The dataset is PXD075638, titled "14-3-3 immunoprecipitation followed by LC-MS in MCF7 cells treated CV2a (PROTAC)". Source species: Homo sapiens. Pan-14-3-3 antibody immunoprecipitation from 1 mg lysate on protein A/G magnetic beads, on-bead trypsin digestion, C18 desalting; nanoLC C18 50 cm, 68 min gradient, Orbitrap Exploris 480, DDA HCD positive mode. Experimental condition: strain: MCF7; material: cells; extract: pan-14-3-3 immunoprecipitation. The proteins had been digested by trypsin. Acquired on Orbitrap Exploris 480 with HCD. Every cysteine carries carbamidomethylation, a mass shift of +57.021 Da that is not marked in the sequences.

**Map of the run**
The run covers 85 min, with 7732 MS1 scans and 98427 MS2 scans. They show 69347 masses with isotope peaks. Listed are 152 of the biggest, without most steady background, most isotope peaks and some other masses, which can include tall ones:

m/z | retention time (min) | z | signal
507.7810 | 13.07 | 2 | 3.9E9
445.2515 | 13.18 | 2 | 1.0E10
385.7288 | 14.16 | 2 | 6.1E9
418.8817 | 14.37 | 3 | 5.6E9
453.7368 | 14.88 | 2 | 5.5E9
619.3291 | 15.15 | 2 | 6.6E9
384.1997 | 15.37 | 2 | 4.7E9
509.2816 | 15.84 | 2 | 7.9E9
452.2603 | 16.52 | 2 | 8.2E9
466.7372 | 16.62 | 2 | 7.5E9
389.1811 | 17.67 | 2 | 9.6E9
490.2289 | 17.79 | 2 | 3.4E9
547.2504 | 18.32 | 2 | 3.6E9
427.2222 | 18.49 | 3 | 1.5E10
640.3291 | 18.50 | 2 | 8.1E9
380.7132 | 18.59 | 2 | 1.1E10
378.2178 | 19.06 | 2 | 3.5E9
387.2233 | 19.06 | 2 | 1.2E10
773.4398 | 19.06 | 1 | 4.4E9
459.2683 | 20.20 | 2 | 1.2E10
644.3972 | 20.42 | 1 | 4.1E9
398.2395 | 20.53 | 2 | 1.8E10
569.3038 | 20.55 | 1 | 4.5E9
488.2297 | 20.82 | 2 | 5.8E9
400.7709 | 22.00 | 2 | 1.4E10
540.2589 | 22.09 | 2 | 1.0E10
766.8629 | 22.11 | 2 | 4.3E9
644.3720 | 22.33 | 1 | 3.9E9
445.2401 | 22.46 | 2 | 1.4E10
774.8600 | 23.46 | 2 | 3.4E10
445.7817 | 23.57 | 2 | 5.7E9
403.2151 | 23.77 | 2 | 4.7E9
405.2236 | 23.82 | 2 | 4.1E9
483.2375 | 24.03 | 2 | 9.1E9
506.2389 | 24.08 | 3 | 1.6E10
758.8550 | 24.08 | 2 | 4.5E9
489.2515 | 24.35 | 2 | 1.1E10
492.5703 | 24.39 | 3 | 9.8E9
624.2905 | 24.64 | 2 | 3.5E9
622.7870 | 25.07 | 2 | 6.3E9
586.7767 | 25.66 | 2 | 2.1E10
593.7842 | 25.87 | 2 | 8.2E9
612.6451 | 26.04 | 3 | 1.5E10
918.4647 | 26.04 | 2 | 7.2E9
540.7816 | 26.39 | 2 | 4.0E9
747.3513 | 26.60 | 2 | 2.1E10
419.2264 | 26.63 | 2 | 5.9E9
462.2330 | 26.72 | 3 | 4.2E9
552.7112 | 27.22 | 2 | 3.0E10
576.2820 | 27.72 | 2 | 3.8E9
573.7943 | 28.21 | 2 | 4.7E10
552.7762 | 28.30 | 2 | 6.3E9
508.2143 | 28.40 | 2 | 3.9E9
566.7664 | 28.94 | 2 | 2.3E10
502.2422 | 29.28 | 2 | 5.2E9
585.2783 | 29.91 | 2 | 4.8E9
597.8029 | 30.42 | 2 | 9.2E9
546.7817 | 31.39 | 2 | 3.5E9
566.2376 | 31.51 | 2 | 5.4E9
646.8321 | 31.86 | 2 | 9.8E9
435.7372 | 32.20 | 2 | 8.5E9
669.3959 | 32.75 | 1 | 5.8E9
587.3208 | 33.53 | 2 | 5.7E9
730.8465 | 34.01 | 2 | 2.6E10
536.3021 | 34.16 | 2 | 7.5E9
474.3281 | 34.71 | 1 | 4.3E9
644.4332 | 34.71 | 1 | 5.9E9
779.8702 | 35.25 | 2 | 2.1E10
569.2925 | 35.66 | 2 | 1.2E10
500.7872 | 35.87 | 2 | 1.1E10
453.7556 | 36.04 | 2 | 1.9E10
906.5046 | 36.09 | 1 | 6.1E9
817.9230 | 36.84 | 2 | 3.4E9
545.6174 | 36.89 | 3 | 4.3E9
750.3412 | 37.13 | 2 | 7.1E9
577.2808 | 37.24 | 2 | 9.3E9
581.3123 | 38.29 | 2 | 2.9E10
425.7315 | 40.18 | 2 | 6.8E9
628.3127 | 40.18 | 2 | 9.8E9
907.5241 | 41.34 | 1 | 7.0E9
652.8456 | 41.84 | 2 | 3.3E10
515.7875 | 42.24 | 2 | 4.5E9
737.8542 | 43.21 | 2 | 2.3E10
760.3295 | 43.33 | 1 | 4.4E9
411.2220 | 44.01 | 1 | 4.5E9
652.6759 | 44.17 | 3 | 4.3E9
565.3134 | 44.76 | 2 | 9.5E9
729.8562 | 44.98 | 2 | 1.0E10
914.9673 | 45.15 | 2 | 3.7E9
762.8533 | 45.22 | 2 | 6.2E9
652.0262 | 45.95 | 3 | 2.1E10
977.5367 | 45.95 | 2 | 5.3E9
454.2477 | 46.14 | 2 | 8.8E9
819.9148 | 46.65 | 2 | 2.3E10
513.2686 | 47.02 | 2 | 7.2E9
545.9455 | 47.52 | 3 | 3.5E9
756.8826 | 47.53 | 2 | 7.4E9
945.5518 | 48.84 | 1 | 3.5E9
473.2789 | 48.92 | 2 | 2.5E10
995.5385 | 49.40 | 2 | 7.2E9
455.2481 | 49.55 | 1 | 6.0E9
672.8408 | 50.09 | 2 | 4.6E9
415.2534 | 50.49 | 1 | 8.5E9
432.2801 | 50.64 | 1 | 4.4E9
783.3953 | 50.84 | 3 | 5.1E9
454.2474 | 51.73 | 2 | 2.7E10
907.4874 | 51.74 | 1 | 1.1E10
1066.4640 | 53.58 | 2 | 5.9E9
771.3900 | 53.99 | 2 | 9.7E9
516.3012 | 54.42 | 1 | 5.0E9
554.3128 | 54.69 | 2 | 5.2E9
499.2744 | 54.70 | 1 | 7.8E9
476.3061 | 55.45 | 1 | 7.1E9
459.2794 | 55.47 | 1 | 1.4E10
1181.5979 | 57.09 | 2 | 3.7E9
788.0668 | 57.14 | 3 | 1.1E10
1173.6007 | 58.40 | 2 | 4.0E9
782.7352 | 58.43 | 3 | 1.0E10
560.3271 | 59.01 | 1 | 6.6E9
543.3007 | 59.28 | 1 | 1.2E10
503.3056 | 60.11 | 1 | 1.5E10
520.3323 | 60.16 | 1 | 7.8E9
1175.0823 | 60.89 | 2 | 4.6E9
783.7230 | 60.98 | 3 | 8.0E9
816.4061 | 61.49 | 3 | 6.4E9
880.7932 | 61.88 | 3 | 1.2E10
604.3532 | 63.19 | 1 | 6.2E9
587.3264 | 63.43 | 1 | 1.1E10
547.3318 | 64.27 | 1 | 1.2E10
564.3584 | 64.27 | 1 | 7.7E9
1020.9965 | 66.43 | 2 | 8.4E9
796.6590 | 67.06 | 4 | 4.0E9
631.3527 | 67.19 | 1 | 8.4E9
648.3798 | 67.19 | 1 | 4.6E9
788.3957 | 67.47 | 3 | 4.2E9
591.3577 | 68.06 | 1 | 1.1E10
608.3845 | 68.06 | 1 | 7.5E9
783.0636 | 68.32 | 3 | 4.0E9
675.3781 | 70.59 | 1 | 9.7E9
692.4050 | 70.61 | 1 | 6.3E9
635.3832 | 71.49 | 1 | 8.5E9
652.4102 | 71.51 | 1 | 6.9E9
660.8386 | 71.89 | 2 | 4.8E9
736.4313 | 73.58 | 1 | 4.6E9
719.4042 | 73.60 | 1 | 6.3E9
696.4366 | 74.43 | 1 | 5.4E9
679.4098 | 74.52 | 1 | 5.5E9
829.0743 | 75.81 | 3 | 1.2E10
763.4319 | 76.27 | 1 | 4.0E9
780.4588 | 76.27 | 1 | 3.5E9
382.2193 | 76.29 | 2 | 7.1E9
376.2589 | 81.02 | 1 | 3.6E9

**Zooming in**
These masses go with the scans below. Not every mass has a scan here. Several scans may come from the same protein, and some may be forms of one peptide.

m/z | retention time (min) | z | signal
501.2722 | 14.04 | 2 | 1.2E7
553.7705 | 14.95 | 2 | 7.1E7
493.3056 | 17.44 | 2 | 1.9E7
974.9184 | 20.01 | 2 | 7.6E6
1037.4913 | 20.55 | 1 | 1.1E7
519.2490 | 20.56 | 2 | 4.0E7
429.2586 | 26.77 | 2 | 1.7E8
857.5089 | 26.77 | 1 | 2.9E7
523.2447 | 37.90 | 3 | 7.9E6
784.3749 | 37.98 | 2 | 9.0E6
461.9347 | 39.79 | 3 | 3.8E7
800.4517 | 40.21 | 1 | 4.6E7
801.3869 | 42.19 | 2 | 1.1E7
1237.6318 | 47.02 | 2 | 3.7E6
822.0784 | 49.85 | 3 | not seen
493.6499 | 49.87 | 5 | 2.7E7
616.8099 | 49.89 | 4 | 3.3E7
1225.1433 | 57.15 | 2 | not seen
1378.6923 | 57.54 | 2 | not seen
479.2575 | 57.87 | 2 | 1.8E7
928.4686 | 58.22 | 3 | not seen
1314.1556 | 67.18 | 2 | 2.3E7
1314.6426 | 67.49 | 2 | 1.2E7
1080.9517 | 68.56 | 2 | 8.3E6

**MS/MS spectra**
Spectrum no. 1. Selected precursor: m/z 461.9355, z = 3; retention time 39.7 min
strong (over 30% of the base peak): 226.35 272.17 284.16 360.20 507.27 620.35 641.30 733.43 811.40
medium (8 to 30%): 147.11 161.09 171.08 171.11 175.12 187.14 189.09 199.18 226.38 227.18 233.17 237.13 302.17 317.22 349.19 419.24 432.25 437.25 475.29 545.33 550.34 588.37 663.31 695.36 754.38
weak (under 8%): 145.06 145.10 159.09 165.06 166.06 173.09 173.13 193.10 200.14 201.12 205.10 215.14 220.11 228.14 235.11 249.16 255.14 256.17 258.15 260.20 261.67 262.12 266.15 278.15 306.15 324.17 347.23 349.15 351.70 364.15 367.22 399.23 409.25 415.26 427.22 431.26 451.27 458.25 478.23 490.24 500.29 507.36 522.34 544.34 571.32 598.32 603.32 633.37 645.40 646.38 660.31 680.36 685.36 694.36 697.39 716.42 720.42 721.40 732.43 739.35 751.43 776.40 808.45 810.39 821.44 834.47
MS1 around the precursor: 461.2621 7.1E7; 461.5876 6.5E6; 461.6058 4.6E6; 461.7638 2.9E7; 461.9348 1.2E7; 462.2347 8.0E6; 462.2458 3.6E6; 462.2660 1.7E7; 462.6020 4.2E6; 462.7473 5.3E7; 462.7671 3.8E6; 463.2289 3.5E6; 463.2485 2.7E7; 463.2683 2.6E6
Fragment annotation: 147.11 [y1], 260.20 [y2], 317.22 [y3], 432.25 [y4], 545.33 [y5], 646.38 [y6], 237.13 [b2], 324.17 [b3], 437.25 [b4], 550.34 [b5], 306.15 [b3-H2O], 419.24 [b4-H2O], 633.37 [b6-H2O], 720.42 [b7-H2O], 522.34 [a5]
Assignment: VHSLLTSTIN(+0.98)GIK [90%]
Source protein: Unconventional myosin-Vb (MYO5B, Q9ULV0)

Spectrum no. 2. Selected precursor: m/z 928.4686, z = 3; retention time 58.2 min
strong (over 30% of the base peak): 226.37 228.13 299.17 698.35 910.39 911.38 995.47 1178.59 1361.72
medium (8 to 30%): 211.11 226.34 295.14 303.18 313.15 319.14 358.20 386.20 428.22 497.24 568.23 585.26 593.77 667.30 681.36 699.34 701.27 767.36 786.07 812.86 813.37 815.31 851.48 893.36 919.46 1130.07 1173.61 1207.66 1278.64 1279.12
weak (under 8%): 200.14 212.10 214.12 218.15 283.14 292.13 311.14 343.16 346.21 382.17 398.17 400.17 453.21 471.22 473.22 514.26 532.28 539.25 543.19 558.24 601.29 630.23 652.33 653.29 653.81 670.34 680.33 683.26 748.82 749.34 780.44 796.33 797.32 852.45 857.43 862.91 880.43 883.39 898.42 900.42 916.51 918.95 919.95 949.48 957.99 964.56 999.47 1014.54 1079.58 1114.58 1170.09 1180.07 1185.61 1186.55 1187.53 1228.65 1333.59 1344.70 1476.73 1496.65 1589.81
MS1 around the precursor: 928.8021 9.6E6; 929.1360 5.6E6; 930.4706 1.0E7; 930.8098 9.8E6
Fragment annotation: 780.44 [y6], 851.48 [y7], 964.56 [y8], 1079.58 [y9], 1361.72 [y12], 681.36 [y12++], 1476.73 [y13], 1589.81 [y14], 1130.07 [y20++], 1178.59 [y21++], 1278.64 [y23++], 228.13 [b2], 299.17 [b3], 1344.70 [y12-NH3], 957.99 [y17-H2O++], 1170.09 [y21-NH3++], 211.11 [b2-NH3], 200.14 [a2], 283.14 [internal PNA], 398.17 [internal DPNA], 539.25 [internal PPQTD], 652.33 [internal PPQTDI]
Assignment: VQAEPPQTDIDLDPNADLAYNSLKR [90%]
Source protein: Unconventional myosin-Vb (MYO5B, Q9ULV0)

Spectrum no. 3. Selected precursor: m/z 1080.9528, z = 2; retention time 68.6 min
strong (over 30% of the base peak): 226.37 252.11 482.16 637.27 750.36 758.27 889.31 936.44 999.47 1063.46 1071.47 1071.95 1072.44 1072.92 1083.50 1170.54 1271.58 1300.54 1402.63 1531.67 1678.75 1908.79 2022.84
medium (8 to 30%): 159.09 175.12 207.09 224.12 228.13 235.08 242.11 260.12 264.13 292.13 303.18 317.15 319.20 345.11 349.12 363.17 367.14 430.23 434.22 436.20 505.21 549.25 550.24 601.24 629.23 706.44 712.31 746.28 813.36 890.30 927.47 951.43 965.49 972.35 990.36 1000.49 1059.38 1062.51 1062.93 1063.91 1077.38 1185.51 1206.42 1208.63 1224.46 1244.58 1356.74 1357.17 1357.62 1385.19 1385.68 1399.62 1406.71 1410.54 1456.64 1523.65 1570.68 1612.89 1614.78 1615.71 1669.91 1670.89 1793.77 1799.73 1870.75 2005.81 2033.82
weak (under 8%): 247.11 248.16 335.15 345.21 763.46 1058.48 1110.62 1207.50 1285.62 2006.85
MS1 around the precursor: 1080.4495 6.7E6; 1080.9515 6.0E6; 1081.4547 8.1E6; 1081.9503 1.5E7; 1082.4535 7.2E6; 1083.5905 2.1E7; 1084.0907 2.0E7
Fragment annotation: 175.12 [y1], 335.15 [y2], 436.20 [y3], 550.24 [y4], 637.27 [y5], 750.36 [y6], 936.44 [y7], 1083.50 [y8], 1170.54 [y9], 1271.58 [y10], 1402.63 [y11], 1531.67 [y12], 1678.75 [y13], 1793.77 [y14], 1908.79 [y15], 2022.84 [y16], 252.11 [b2], 367.14 [b3], 482.16 [b4], 629.23 [b5], 758.27 [b6], 889.31 [b7], 990.36 [b8], 1224.46 [b10], 1410.54 [b11], 2005.81 [y16-NH3], 235.08 [b2-NH3], 349.12 [b3-H2O], 972.35 [b8-H2O], 1059.38 [b9-H2O], 224.12 [a2], 601.24 [a5], 345.11 [internal NDD], 159.09 [imm W]
Assignment: HNDDFEMTSFWLSNTCR at M+1 [99%]
Source protein: Unconventional myosin-Vb (MYO5B, Q9ULV0)

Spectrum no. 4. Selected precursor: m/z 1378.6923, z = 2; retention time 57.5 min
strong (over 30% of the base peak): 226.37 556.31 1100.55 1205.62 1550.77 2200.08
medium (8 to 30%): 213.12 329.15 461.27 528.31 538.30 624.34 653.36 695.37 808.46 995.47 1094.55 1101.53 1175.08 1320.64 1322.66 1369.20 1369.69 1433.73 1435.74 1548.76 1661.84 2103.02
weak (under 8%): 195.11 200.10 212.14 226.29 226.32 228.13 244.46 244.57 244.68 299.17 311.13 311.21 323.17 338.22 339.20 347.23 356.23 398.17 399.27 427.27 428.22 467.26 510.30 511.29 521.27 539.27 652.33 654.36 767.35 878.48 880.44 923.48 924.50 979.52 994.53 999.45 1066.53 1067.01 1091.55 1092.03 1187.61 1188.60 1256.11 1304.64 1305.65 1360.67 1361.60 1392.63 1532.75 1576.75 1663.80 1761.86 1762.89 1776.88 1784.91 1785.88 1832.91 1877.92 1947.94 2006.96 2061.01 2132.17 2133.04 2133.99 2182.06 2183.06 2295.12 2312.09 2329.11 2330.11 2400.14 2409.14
Fragment annotation: 347.23 [y3], 461.27 [y4], 624.34 [y5], 695.37 [y6], 808.46 [y7], 923.48 [y8], 1205.62 [y11], 1320.64 [y12], 1433.73 [y13], 1548.76 [y14], 1661.84 [y15], 1776.88 [y16], 1877.92 [y17], 2103.02 [y19], 2200.08 [y20], 1100.55 [y20++], 2329.11 [y21], 2400.14 [y22], 356.23 [b3], 427.27 [b4], 556.31 [b5], 653.36 [b6], 878.48 [b8], 979.52 [b9], 1094.55 [b10], 1322.66 [b12], 1435.74 [b13], 1550.77 [b14], 1761.86 [b16], 1832.91 [b17], 1947.94 [b18], 2061.01 [b19], 1066.53 [b20++], 2295.12 [b21], 2409.14 [b22], 1091.55 [y10-NH3], 1187.61 [y11-H2O], 1188.60 [y11-NH3], 2182.06 [y20-H2O], 2183.06 [y20-NH3], 1092.03 [y20-NH3++], 2312.09 [y21-NH3], 1256.11 [y23-NH3++], 338.22 [b3-H2O], 339.20 [b3-NH3], 538.30 [b5-H2O], 1532.75 [b14-H2O], 399.27 [a4], 528.31 [a5], 1369.20 [precursor-H2O++], 1369.69 [precursor-NH3++], 195.11 [internal PP], 200.10 [internal QA], 228.13 [internal VQ], 299.17 [internal VQA], 311.13 [internal QAE-H2O], 323.17 [internal PPQ], 329.15 [internal QAE], 398.17 [internal DPNA], 428.22 [internal VQAE], 652.33 [internal PPQTDI], 2330.11 [y21 iso1]
Assignment: KVQAEPPQTDIDLDPNADLAYNSLK at M+1 [99%]
Source protein: Unconventional myosin-Vb (MYO5B, Q9ULV0)

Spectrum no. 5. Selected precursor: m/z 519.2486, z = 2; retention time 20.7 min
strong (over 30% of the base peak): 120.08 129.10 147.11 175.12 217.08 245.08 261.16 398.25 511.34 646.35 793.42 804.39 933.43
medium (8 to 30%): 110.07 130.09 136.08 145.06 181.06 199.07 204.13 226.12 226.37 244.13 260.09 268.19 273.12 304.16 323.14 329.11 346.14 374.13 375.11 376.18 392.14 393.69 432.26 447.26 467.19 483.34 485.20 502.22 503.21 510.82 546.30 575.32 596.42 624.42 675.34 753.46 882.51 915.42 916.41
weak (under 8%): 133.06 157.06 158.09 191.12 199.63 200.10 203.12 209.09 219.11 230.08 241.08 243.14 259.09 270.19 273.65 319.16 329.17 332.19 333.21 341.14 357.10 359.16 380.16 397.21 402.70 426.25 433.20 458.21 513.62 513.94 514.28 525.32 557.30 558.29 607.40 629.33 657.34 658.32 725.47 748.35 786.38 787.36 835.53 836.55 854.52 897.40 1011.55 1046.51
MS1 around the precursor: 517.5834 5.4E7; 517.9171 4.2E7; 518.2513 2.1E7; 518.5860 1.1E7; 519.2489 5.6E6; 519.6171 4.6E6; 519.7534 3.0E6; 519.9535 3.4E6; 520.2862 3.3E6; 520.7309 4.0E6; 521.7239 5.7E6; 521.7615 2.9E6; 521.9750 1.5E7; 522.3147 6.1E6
Fragment annotation: 147.11 [y1], 333.21 [y3], 447.26 [y4], 575.32 [y5], 646.35 [y6], 793.42 [y7], 397.21 [y7++], 245.08 [b2], 392.14 [b3], 129.10 [y1-H2O], 130.09 [y1-NH3], 557.30 [y5-H2O], 558.29 [y5-NH3], 629.33 [y6-NH3], 374.13 [b3-H2O], 217.08 [a2], 120.08 [imm F]
Assignment: DEFAQNSVK [99%]
Source protein: Unconventional myosin-Vb (MYO5B, Q9ULV0)
Apparently also in the isolation window: RLQLLEEENKER/3 at m/z 519.62, with 175.12 [y1], 270.19 [b2], 304.16 [y2], 398.25 [b3], 432.26 [y3], 511.34 [b4], 546.30 [y4], 624.42 [b5], 675.34 [y5], 753.46 [b6], 804.39 [y6], 882.51 [b7], 933.43 [y7], 1011.55 [b8], 1046.51 [y8]

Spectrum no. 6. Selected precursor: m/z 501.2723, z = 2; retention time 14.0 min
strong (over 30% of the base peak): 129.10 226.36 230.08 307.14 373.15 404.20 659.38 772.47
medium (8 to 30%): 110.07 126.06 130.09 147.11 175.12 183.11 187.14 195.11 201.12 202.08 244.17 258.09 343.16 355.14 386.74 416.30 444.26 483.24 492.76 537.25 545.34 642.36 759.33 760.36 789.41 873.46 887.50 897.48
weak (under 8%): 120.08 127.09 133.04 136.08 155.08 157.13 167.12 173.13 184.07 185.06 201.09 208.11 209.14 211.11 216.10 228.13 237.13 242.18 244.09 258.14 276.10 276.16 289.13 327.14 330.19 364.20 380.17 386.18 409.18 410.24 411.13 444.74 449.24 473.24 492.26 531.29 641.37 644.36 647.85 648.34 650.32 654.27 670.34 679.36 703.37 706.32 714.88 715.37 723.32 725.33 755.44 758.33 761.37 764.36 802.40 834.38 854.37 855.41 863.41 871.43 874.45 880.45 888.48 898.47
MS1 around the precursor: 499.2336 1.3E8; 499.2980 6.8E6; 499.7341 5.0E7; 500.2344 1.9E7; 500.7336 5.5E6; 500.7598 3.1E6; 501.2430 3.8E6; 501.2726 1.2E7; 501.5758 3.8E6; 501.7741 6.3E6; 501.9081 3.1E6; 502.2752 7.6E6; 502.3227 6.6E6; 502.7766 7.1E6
Fragment annotation: 147.11 [y1], 416.30 [y3], 545.34 [y4], 659.38 [y5], 330.19 [y5++], 772.47 [y6], 386.74 [y6++], 887.50 [y7], 444.26 [y7++], 230.08 [b2], 343.16 [b3], 129.10 [y1-H2O], 130.09 [y1-NH3], 641.37 [y5-H2O], 642.36 [y5-NH3], 755.44 [y6-NH3], 202.08 [a2], 492.26 [precursor-H2O++], 492.76 [precursor-NH3++]
Assignment: NDLNELRK [99%]
Source protein: Unconventional myosin-Vb (MYO5B, Q9ULV0)

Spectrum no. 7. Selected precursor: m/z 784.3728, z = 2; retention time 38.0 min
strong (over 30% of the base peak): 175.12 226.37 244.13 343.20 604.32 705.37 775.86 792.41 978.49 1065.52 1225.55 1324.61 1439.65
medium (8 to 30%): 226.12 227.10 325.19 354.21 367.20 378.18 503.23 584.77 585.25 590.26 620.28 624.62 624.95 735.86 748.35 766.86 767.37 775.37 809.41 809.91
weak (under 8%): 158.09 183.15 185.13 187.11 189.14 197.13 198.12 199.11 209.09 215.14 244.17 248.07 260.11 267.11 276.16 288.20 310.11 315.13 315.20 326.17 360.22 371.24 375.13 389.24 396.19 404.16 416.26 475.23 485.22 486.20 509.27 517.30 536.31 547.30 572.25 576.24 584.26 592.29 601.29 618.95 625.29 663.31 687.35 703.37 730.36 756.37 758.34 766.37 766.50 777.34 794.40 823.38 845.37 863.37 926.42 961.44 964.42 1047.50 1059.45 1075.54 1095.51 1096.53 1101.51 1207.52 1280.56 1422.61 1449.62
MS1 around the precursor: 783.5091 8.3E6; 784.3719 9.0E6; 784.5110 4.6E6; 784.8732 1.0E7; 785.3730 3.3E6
Fragment annotation: 175.12 [y1], 288.20 [y2], 416.26 [y3], 547.30 [y4], 604.32 [y5], 705.37 [y6], 792.41 [y7], 978.49 [y8], 1065.52 [y9], 1225.55 [y10], 1324.61 [y11], 1439.65 [y12], 244.13 [b2], 343.20 [b3], 503.23 [b4], 590.26 [b5], 863.37 [b7], 964.42 [b8], 158.09 [y1-NH3], 1047.50 [y9-H2O], 1207.52 [y10-H2O], 1422.61 [y12-NH3], 226.12 [b2-H2O], 227.10 [b2-NH3], 325.19 [b3-H2O], 326.17 [b3-NH3], 485.22 [b4-H2O], 486.20 [b4-NH3], 572.25 [b5-H2O], 758.34 [b6-H2O], 315.20 [a3], 475.23 [a4], 775.37 [precursor-H2O++], 775.86 [precursor-NH3++], 248.07 [internal CS], 260.11 [internal VC], 375.13 [internal DVC]
Assignment: KDVCSWSTGMQLR [99%]
Source protein: Unconventional myosin-Vb (MYO5B, Q9ULV0)

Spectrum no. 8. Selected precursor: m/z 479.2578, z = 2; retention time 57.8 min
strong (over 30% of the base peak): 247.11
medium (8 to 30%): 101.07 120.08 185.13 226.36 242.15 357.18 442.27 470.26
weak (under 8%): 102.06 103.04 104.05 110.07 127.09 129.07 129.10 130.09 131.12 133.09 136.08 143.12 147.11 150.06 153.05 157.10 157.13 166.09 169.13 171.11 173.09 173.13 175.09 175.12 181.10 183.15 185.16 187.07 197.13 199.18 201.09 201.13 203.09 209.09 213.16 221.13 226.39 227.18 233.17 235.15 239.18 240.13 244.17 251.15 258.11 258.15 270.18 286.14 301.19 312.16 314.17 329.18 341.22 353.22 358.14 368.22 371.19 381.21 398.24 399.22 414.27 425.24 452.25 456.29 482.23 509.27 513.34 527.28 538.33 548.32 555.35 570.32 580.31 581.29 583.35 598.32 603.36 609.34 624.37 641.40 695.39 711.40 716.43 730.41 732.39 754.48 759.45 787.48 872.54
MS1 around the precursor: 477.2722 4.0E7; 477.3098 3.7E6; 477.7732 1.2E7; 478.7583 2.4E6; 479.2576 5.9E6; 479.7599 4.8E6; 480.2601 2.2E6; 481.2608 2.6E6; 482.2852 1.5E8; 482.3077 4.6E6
Fragment annotation: 150.06 [y1], 247.11 [y2], 185.13 [b2], 314.17 [b3], 470.26 [b5], 583.35 [b6], 711.40 [b7], 358.14 [y3-NH3], 452.25 [b5-H2O], 157.13 [a2], 442.27 [a5], 555.35 [a6], 258.11 [internal AEG], 270.18 [internal GVL], 286.14 [internal EGV], 341.22 [internal VLQ], 357.18 [internal AEGV], 398.24 [internal GVLQ], 399.22 [internal EGVL], 101.07 [imm Q], 102.06 [imm E], 104.05 [imm M]
Assignment: IAEGVLQPM [99%]
Source protein: Unconventional myosin-Vb (MYO5B, Q9ULV0)

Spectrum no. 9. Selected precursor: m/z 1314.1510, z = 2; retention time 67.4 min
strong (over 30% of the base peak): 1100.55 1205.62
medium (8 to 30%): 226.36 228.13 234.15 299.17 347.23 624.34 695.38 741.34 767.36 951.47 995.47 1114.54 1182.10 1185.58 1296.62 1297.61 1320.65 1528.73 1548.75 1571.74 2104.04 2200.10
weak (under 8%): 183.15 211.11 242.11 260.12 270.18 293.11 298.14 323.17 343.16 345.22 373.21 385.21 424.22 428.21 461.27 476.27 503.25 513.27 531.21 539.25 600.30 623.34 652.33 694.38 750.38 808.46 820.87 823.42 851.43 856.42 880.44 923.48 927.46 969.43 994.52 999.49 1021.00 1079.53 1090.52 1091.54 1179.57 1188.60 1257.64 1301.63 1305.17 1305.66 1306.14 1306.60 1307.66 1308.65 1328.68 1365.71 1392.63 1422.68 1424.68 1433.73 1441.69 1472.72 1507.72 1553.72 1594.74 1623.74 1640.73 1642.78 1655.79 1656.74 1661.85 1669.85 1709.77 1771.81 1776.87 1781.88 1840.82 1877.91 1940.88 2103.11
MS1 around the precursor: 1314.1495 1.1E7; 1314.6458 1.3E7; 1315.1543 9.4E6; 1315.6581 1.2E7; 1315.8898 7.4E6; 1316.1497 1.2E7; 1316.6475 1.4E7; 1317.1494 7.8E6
Compared with scan 2, this peptide measures about 156.10 Da lighter. Shared peaks include scan 2's b2 and b3. Shifted by that mass: scan 2's y6 to 624.34 (y5 here), y7 to 695.38 (y6 here), y8 to 808.46 (y7 here), y9 to 923.48 (y8 here), y12 to 1205.62 (y11 here).
Fragment annotation: 347.23 [y3], 461.27 [y4], 624.34 [y5], 695.38 [y6], 808.46 [y7], 923.48 [y8], 994.52 [y9], 1205.62 [y11], 1320.65 [y12], 1433.73 [y13], 1548.75 [y14], 1661.85 [y15], 1776.87 [y16], 1877.91 [y17], 2200.10 [y20], 1100.55 [y20++], 228.13 [b2], 299.17 [b3], 428.21 [b4], 750.38 [b7], 851.43 [b8], 1079.53 [b10], 1307.66 [b12], 1422.68 [b13], 1091.54 [y10-NH3], 1188.60 [y11-NH3], 211.11 [b2-NH3], 298.14 [internal AEP], 323.17 [internal PPQ], 424.22 [internal PPQT], 539.25 [internal PPQTD], 652.33 [internal PPQTDI]
Assignment: VQAEPPQTDIDLDPNADLAYNSLK [98%]
Source protein: Unconventional myosin-Vb (MYO5B, Q9ULV0)

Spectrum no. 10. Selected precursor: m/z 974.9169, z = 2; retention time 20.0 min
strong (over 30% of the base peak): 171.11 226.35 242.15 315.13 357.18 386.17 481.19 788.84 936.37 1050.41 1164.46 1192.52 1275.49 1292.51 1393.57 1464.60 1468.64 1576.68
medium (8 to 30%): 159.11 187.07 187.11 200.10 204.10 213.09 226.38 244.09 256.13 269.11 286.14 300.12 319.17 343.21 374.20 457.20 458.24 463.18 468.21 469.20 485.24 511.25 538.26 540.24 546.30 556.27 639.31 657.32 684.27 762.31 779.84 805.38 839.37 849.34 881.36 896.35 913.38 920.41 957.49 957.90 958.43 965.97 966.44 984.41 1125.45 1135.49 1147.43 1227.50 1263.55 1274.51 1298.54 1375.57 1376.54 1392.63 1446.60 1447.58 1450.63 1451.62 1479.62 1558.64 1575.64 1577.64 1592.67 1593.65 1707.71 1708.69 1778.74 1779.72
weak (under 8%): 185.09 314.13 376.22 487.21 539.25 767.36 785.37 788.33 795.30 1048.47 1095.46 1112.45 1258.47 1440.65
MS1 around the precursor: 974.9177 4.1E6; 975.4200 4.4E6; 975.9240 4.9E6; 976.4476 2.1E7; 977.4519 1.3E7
Fragment annotation: 269.11 [y2], 481.19 [y4], 762.31 [y7], 849.34 [y8], 936.37 [y9], 1050.41 [y10], 1164.46 [y11], 1292.51 [y12], 1393.57 [y13], 1464.60 [y14], 1592.67 [y15], 171.11 [b2], 242.15 [b3], 357.18 [b4], 485.24 [b5], 556.27 [b6], 657.32 [b7], 1468.64 [b15], 463.18 [y4-H2O], 1147.43 [y11-NH3], 1274.51 [y12-H2O], 1275.49 [y12-NH3], 1376.54 [y13-NH3], 1446.60 [y14-H2O], 1447.58 [y14-NH3], 1575.64 [y15-NH3], 468.21 [b5-NH3], 538.26 [b6-H2O], 539.25 [b6-NH3], 639.31 [b7-H2O], 767.36 [b8-H2O], 1450.63 [b15-H2O], 1451.62 [b15-NH3], 1440.65 [a15], 185.09 [internal SP], 187.07 [internal AD], 200.10 [internal QA], 213.09 [internal PD], 244.09 [internal DQ], 286.14 [internal VAD], 300.12 [internal SPD], 315.13 [internal ADQ], 386.17 [internal ADQA]
Assignment: AVADQATQNNSSHGSPDSY [99%]
Source protein: Unconventional myosin-Vb (MYO5B, Q9ULV0)

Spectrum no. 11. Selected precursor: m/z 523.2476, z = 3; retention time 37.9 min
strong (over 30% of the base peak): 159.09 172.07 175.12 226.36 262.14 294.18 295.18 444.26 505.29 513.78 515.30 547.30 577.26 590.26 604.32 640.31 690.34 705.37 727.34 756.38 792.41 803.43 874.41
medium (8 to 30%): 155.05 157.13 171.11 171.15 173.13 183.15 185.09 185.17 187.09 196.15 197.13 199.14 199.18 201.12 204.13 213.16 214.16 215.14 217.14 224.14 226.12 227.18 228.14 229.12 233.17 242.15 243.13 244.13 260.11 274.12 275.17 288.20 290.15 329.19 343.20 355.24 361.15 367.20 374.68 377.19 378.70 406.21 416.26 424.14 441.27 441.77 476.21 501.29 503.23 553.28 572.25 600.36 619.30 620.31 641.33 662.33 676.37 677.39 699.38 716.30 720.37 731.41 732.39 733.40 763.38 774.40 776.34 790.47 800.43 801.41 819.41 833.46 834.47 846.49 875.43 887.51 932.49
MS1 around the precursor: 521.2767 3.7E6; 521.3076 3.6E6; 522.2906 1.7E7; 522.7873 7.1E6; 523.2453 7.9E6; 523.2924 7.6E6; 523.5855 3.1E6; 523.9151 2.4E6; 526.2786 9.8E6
Same neutral mass as scan 7, at another charge and at about the same time. Recurring here: scan 7's b5, y1, y2, y3, y4, y5, y6 and y7.
Fragment annotation: 175.12 [y1], 288.20 [y2], 416.26 [y3], 547.30 [y4], 604.32 [y5], 705.37 [y6], 792.41 [y7], 244.13 [b2], 343.20 [b3], 503.23 [b4], 590.26 [b5], 776.34 [b6], 774.40 [y7-H2O], 226.12 [b2-H2O], 572.25 [b5-H2O], 361.15 [internal SWS], 159.09 [imm W]
Assignment: KDVCSWSTGMQLR [90%]
Source protein: Unconventional myosin-Vb (MYO5B, Q9ULV0)

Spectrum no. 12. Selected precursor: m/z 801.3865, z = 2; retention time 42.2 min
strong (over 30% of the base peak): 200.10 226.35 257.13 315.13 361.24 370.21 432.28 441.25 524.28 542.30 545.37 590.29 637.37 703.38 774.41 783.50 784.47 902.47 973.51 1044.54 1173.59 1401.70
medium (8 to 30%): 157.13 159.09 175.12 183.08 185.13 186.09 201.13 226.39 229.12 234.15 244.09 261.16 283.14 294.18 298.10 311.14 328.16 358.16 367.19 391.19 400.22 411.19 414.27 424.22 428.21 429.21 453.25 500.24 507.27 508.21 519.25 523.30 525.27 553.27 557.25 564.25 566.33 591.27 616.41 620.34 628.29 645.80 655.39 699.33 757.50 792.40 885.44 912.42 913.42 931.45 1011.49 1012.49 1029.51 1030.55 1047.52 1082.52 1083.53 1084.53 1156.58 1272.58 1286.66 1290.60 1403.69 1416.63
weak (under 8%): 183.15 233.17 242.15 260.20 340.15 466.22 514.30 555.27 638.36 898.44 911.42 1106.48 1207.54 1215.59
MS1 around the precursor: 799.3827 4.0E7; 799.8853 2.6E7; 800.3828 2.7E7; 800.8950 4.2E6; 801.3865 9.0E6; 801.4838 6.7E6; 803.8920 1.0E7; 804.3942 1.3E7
Fragment annotation: 175.12 [y1], 391.19 [y3], 519.25 [y4], 590.29 [y5], 703.38 [y6], 774.41 [y7], 902.47 [y8], 973.51 [y9], 1044.54 [y10], 1173.59 [y11], 1286.66 [y12], 1401.70 [y13], 200.10 [b2], 315.13 [b3], 428.21 [b4], 557.25 [b5], 628.29 [b6], 699.33 [b7], 898.44 [b9], 885.44 [y8-NH3], 183.08 [b2-NH3], 298.10 [b3-NH3], 411.19 [b4-NH3], 400.22 [a4], 792.40 [precursor-NH3++], 340.15 [internal DLE-H2O], 358.16 [internal DLE]
Assignment: AQDLEAAQALAQSER at M+1 [90%]
Source protein: Unconventional myosin-Vb (MYO5B, Q9ULV0)

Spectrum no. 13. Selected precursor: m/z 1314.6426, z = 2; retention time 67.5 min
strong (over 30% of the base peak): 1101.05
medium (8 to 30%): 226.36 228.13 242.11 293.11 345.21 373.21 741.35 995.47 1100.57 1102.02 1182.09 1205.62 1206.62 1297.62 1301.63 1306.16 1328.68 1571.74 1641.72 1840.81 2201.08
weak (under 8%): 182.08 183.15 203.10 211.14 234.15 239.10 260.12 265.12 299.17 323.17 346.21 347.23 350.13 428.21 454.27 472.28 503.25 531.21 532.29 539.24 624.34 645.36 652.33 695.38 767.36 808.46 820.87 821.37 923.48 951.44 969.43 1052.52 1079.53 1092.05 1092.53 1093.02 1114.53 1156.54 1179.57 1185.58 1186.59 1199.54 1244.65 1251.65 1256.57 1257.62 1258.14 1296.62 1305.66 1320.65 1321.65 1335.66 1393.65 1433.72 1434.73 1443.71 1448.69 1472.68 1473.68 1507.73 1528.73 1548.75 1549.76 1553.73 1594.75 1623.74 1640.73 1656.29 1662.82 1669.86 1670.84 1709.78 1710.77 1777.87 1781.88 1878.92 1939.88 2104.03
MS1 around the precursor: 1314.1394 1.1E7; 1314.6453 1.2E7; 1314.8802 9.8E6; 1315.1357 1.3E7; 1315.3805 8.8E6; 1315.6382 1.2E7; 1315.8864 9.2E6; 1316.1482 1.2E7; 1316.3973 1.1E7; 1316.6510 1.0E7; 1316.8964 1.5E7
Compared with scan 9, the neutral mass is about 0.98 Da heavier. The peaks in common include scan 9's b3, b4, b10, y3, y5, y6, y7 and y8. Moved by the same mass: that scan's y11 to 1206.62, y12 to 1321.65, y13 to 1434.73, y14 to 1549.76, y15 to 1662.82.
Fragment annotation: 347.23 [y3], 624.34 [y5], 695.38 [y6], 808.46 [y7], 923.48 [y8], 1206.62 [y11], 1321.65 [y12], 1434.73 [y13], 1549.76 [y14], 1662.82 [y15], 1777.87 [y16], 1878.92 [y17], 2104.03 [y19], 1052.52 [y19++], 2201.08 [y20], 1101.05 [y20++], 228.13 [b2], 299.17 [b3], 428.21 [b4], 1079.53 [b10], 1092.53 [y10-NH3], 995.47 [y18-NH3++], 1092.05 [y20-H2O++], 1156.54 [y21-H2O++], 1256.57 [y23-NH3++], 1305.66 [precursor-H2O++], 1306.16 [precursor-NH3++], 323.17 [internal PPQ], 652.33 [internal PPQTDI]
Assignment: VQAEPPQTDIDLDPN(+0.98)ADLAYNSLK [80%]; else something unlisted [20%]
Source protein: Unconventional myosin-Vb (MYO5B, Q9ULV0), if the peptide is right

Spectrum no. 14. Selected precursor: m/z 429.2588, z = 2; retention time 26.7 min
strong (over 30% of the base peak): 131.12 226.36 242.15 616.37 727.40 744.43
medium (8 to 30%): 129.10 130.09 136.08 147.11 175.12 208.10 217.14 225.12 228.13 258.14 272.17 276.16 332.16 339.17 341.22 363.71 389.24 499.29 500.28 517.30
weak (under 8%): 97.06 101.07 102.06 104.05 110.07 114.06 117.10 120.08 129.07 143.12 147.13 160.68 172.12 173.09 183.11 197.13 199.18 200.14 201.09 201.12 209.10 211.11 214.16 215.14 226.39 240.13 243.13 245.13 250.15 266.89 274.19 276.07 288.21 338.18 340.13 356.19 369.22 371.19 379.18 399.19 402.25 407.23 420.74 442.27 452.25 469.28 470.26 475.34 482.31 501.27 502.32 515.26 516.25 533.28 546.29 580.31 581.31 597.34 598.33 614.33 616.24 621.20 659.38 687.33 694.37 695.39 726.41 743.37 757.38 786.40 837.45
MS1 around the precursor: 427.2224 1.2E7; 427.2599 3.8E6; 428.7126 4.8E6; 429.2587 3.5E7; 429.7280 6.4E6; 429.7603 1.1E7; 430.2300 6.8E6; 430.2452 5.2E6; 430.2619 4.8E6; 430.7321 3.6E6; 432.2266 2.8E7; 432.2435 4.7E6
Fragment annotation: 147.11 [y1], 276.16 [y2], 389.24 [y3], 517.30 [y4], 616.37 [y5], 744.43 [y6], 242.15 [b2], 341.22 [b3], 469.28 [b4], 129.10 [y1-H2O], 130.09 [y1-NH3], 258.14 [y2-H2O], 499.29 [y4-H2O], 500.28 [y4-NH3], 726.41 [y6-H2O], 727.40 [y6-NH3], 363.71 [y6-H2O++], 225.12 [b2-NH3], 452.25 [b4-NH3], 214.16 [a2], 200.14 [internal QV-CO], 228.13 [internal QV], 356.19 [internal QVQ], 470.26 [internal VQLE], 101.07 [imm Q], 102.06 [imm E]
Assignment: LQVQLEK [99%]
Source protein: Unconventional myosin-Vb (MYO5B, Q9ULV0)

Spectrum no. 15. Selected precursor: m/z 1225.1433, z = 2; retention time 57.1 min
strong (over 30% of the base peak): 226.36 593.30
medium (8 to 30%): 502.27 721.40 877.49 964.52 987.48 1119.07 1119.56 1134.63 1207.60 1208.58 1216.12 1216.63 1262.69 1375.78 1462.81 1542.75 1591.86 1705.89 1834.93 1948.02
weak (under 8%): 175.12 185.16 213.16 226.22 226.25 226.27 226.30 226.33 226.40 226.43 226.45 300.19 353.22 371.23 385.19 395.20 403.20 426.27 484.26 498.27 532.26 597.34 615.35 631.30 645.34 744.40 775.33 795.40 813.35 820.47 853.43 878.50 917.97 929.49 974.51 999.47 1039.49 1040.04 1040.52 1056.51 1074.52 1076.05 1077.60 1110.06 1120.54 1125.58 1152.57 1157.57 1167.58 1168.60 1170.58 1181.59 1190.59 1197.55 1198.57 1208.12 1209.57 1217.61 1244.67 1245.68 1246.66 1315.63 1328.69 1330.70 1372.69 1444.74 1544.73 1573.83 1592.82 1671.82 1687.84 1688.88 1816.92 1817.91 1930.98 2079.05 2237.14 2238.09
Fragment annotation: 175.12 [y1], 395.20 [y3], 593.30 [y5], 721.40 [y6], 820.47 [y7], 877.49 [y8], 964.52 [y9], 1077.60 [y10], 1134.63 [y11], 1262.69 [y12], 1375.78 [y13], 1462.81 [y14], 1591.86 [y15], 1705.89 [y16], 853.43 [y16++], 1834.93 [y17], 917.97 [y17++], 1948.02 [y18], 974.51 [y18++], 2079.05 [y19], 1040.04 [y19++], 2237.14 [y21], 1119.07 [y21++], 1168.60 [y22++], 213.16 [b2], 300.19 [b3], 371.23 [b4], 502.27 [b5], 615.35 [b6], 744.40 [b7], 987.48 [b9], 1074.52 [b10], 1372.69 [b13], 1244.67 [y12-H2O], 1245.68 [y12-NH3], 1573.83 [y15-H2O], 1688.88 [y16-NH3], 1816.92 [y17-H2O], 1817.91 [y17-NH3], 1930.98 [y18-NH3], 1110.06 [y21-H2O++], 353.22 [b4-H2O], 484.26 [b5-H2O], 597.34 [b6-H2O], 1056.51 [b10-H2O], 1170.58 [b11-NH3], 185.16 [a2], 1216.12 [precursor-H2O++], 1216.63 [precursor-NH3++], 403.20 [internal SAML], 426.27 [internal VKPT]
Assignment: IVSAMLENESIQGLSGVKPTGYR [99%]
Source protein: Unconventional myosin-Vb (MYO5B, Q9ULV0)

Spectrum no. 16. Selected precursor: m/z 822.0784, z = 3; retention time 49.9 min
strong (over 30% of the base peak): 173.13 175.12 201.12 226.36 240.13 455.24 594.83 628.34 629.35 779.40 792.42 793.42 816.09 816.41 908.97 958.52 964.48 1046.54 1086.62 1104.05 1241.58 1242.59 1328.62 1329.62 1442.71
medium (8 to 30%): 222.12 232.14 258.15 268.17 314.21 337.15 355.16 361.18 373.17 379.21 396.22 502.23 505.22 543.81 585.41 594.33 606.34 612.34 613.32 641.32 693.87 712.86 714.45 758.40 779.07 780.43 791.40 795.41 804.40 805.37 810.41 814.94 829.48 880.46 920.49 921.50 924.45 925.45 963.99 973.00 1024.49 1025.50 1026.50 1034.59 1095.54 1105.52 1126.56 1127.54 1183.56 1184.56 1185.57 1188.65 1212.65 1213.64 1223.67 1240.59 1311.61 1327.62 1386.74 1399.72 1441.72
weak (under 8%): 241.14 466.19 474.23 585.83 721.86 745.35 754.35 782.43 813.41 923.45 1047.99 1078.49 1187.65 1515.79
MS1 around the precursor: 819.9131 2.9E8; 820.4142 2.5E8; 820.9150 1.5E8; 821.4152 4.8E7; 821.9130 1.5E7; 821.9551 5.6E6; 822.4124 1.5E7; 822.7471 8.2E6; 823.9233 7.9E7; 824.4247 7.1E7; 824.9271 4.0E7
Fragment annotation: 175.12 [y1], 585.41 [y5], 714.45 [y6], 829.48 [y7], 958.52 [y8], 1086.62 [y9], 543.81 [y9++], 1223.67 [y10], 612.34 [y10++], 1386.74 [y11], 693.87 [y11++], 1515.79 [y12], 758.40 [y12++], 814.94 [y13++], 880.46 [y14++], 908.97 [y15++], 973.00 [y16++], 1046.54 [y17++], 1104.05 [y18++], 258.15 [b2], 373.17 [b3], 1078.49 [b9], 963.99 [y16-H2O++], 964.48 [y16-NH3++], 1095.54 [y18-NH3++], 240.13 [b2-H2O], 355.16 [b3-H2O], 502.23 [b4-H2O], 745.35 [b12-NH3++], 816.09 [precursor-H2O+++], 816.41 [precursor-NH3+++]
Assignment: EKDFQGMLEYHKEDEALLIR [99%]
Source protein: Unconventional myosin-Vb (MYO5B, Q9ULV0)

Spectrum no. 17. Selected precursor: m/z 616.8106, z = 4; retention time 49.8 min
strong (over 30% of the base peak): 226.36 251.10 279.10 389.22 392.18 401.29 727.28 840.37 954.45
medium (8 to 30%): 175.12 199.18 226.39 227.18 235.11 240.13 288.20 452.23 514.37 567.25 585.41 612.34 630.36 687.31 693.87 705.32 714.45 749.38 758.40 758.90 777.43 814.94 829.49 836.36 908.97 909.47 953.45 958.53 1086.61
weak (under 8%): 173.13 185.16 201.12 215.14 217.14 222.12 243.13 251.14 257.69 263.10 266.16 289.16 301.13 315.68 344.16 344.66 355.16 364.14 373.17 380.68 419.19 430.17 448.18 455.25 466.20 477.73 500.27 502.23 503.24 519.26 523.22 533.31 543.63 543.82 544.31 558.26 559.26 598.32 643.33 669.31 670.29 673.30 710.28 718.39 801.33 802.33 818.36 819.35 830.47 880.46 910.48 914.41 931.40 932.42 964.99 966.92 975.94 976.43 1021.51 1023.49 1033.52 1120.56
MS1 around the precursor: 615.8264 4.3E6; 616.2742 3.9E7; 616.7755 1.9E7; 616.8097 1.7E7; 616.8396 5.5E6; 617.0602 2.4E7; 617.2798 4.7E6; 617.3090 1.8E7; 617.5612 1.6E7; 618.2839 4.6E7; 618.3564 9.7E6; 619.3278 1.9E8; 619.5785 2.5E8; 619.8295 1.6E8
The same neutral mass as scan 16, at another charge and at about the same time. Shared peaks include that scan's y9, y9++, y10++, y11++, y12++, y13++, y14++ and y15++.
Fragment annotation: 175.12 [y1], 288.20 [y2], 401.29 [y3], 514.37 [y4], 257.69 [y4++], 585.41 [y5], 714.45 [y6], 829.49 [y7], 958.53 [y8], 1086.61 [y9], 543.82 [y9++], 612.34 [y10++], 693.87 [y11++], 758.40 [y12++], 814.94 [y13++], 543.63 [y13+++], 880.46 [y14++], 908.97 [y15++], 373.17 [b3], 705.32 [b6], 836.36 [b7], 975.94 [b16++], 749.38 [y12-H2O++], 240.13 [b2-H2O], 355.16 [b3-H2O], 502.23 [b4-H2O], 687.31 [b6-H2O], 344.16 [b6-H2O++], 819.35 [b7-NH3], 932.42 [b8-NH3], 931.40 [b15-H2O++], 966.92 [b16-H2O++], 430.17 [internal EYH], 448.18 [internal DFQG], 519.26 [internal KDFQ], 758.90 [y12++ iso1], 909.47 [y15++ iso1]
Assignment: EKDFQGMLEYHKEDEALLIR [99%]
Source protein: Unconventional myosin-Vb (MYO5B, Q9ULV0)

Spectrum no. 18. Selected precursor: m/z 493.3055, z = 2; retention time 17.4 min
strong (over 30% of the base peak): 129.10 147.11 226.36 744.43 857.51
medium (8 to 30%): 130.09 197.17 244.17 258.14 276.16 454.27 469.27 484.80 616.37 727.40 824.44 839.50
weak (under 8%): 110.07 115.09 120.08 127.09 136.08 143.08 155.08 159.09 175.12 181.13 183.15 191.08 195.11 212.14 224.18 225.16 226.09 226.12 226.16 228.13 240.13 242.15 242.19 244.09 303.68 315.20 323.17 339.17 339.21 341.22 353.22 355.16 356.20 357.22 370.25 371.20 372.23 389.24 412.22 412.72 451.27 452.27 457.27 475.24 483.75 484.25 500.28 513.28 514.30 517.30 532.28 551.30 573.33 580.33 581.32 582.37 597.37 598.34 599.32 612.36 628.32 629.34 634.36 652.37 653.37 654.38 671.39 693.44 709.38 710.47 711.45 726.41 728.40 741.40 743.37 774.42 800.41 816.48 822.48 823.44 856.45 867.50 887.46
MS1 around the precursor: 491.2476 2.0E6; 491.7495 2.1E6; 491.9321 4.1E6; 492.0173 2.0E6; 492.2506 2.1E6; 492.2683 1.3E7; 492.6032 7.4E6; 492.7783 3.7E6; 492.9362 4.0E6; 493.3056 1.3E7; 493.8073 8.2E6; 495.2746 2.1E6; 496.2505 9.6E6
Relative to scan 14, the neutral mass is about 128.09 Da heavier. Recurring here: that scan's y1, y2, y3, y4, y5 and y6. Shifted by that mass: scan 14's b2 to 370.25 (b3 here), b4 to 597.37 (b5 here).
Fragment annotation: 147.11 [y1], 276.16 [y2], 389.24 [y3], 517.30 [y4], 616.37 [y5], 744.43 [y6], 857.51 [y7], 242.19 [b2], 370.25 [b3], 597.37 [b5], 839.50 [b7], 129.10 [y1-H2O], 130.09 [y1-NH3], 258.14 [y2-H2O], 726.41 [y6-H2O], 727.40 [y6-NH3], 224.18 [b2-H2O], 225.16 [b2-NH3], 353.22 [b3-NH3], 226.16 [b4-H2O++], 822.48 [b7-NH3], 484.80 [precursor-NH3++], 341.22 [internal LQV], 371.20 [internal QLE]
Assignment: KLQVQLEK [99%]
Source protein: Unconventional myosin-Vb (MYO5B, Q9ULV0)
Apparently also in the isolation window: KVEPPTPQEPGPAK/3 at m/z 492.27, with 315.20 [y3], 357.22 [b3], 454.27 [b4], 652.37 [b6], 823.44 [y8]

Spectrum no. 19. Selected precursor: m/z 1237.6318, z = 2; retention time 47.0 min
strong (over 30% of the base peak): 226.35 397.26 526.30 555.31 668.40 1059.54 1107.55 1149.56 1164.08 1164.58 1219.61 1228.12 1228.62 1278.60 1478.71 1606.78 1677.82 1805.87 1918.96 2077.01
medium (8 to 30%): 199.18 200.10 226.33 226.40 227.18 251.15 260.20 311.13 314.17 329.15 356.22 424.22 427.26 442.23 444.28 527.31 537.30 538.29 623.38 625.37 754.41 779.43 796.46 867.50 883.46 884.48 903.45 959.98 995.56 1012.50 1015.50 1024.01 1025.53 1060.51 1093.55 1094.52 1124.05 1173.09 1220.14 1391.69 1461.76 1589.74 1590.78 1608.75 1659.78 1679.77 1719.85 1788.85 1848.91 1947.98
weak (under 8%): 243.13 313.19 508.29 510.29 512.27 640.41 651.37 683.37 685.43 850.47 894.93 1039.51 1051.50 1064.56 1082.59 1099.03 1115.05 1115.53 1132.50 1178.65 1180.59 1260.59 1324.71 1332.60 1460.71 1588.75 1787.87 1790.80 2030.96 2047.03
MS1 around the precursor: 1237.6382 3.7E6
Fragment annotation: 260.20 [y2], 397.26 [y3], 526.30 [y4], 625.37 [y5], 754.41 [y6], 883.46 [y7], 1012.50 [y8], 1149.56 [y9], 1278.60 [y10], 1391.69 [y11], 1478.71 [y12], 1606.78 [y13], 1677.82 [y14], 1805.87 [y15], 903.45 [y15++], 1918.96 [y16], 959.98 [y16++], 2047.03 [y17], 1024.01 [y17++], 1059.54 [y18++], 1124.05 [y19++], 1180.59 [y20++], 227.18 [b2], 356.22 [b3], 427.26 [b4], 555.31 [b5], 668.40 [b6], 796.46 [b7], 867.50 [b8], 995.56 [b9], 1082.59 [b10], 1324.71 [b12], 1461.76 [b13], 1719.85 [b15], 1848.91 [b16], 1947.98 [b17], 2077.01 [b18], 1107.55 [b19++], 1164.08 [b20++], 508.29 [y4-H2O], 1260.59 [y10-H2O], 1460.71 [y12-H2O], 1588.75 [y13-H2O], 1589.74 [y13-NH3], 1659.78 [y14-H2O], 1787.87 [y15-H2O], 1788.85 [y15-NH3], 894.93 [y15-NH3++], 1015.50 [y17-NH3++], 1115.05 [y19-H2O++], 1115.53 [y19-NH3++], 537.30 [b5-H2O], 538.29 [b5-NH3], 651.37 [b6-NH3], 779.43 [b7-NH3], 850.47 [b8-NH3], 1064.56 [b10-H2O], 1178.65 [b11-NH3], 1099.03 [b19-NH3++], 199.18 [a2], 1228.12 [precursor-H2O++], 1228.62 [precursor-NH3++], 200.10 [internal AQ], 243.13 [internal LE], 251.15 [internal HL], 311.13 [internal EAQ-H2O], 313.19 [internal AQL], 314.17 [internal LEA], 329.15 [internal EAQ], 442.23 [internal LEAQ], 1164.58 [b20++ iso1]
Assignment: LLEAQLQAQSLEHEEEVEHLK at M+1 [99%]
Source protein: Unconventional myosin-Vb (MYO5B, Q9ULV0)

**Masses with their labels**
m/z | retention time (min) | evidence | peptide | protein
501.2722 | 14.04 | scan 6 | NDLNELRK | MYO5B
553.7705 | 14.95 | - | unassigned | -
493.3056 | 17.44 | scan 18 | KLQVQLEK | MYO5B
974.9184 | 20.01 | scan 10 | AVADQATQNNSSHGSPDSY | MYO5B
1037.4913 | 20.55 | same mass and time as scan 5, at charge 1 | DEFAQNSVK | MYO5B
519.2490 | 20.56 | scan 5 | DEFAQNSVK | MYO5B
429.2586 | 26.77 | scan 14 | LQVQLEK | MYO5B
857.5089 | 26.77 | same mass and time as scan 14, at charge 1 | LQVQLEK | MYO5B
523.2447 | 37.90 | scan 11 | KDVCSWSTGMQLR | MYO5B
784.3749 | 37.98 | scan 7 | KDVCSWSTGMQLR | MYO5B
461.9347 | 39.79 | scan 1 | VHSLLTSTIN(+0.98)GIK | MYO5B
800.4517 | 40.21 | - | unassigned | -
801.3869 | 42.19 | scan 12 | AQDLEAAQALAQSER at M+1 | MYO5B
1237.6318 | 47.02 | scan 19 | LLEAQLQAQSLEHEEEVEHLK at M+1 | MYO5B
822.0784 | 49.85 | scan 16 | EKDFQGMLEYHKEDEALLIR | MYO5B
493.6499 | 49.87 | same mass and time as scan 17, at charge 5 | EKDFQGMLEYHKEDEALLIR | MYO5B
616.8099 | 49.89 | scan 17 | EKDFQGMLEYHKEDEALLIR | MYO5B
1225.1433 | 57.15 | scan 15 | IVSAMLENESIQGLSGVKPTGYR | MYO5B
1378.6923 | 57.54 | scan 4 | KVQAEPPQTDIDLDPNADLAYNSLK at M+1 | MYO5B
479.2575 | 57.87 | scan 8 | IAEGVLQPM | MYO5B
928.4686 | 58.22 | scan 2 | VQAEPPQTDIDLDPNADLAYNSLKR | MYO5B
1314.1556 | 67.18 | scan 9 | VQAEPPQTDIDLDPNADLAYNSLK | MYO5B
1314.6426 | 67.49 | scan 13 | VQAEPPQTDIDLDPN(+0.98)ADLAYNSLK (uncertain) | MYO5B, if the peptide is right
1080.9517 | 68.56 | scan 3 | HNDDFEMTSFWLSNTCR at M+1 | MYO5B

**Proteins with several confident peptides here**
- Scans 1, 2, 3, 4, 5, 6, 7, 8, 9, 10, 11, 12, 14, 15, 16, 17, 18 and 19: 16 peptides of Unconventional myosin-Vb (MYO5B, Q9ULV0). These scans cover residues 1044-1052, 1162-1169, 1177-1202, 1214-1240, 1342-1362, 1434-1448, 1463-1482, 1521-1533, 1539-1555, 1608-1639 and 1701-1713 of its 1848 residues. Scan 13 may belong here too.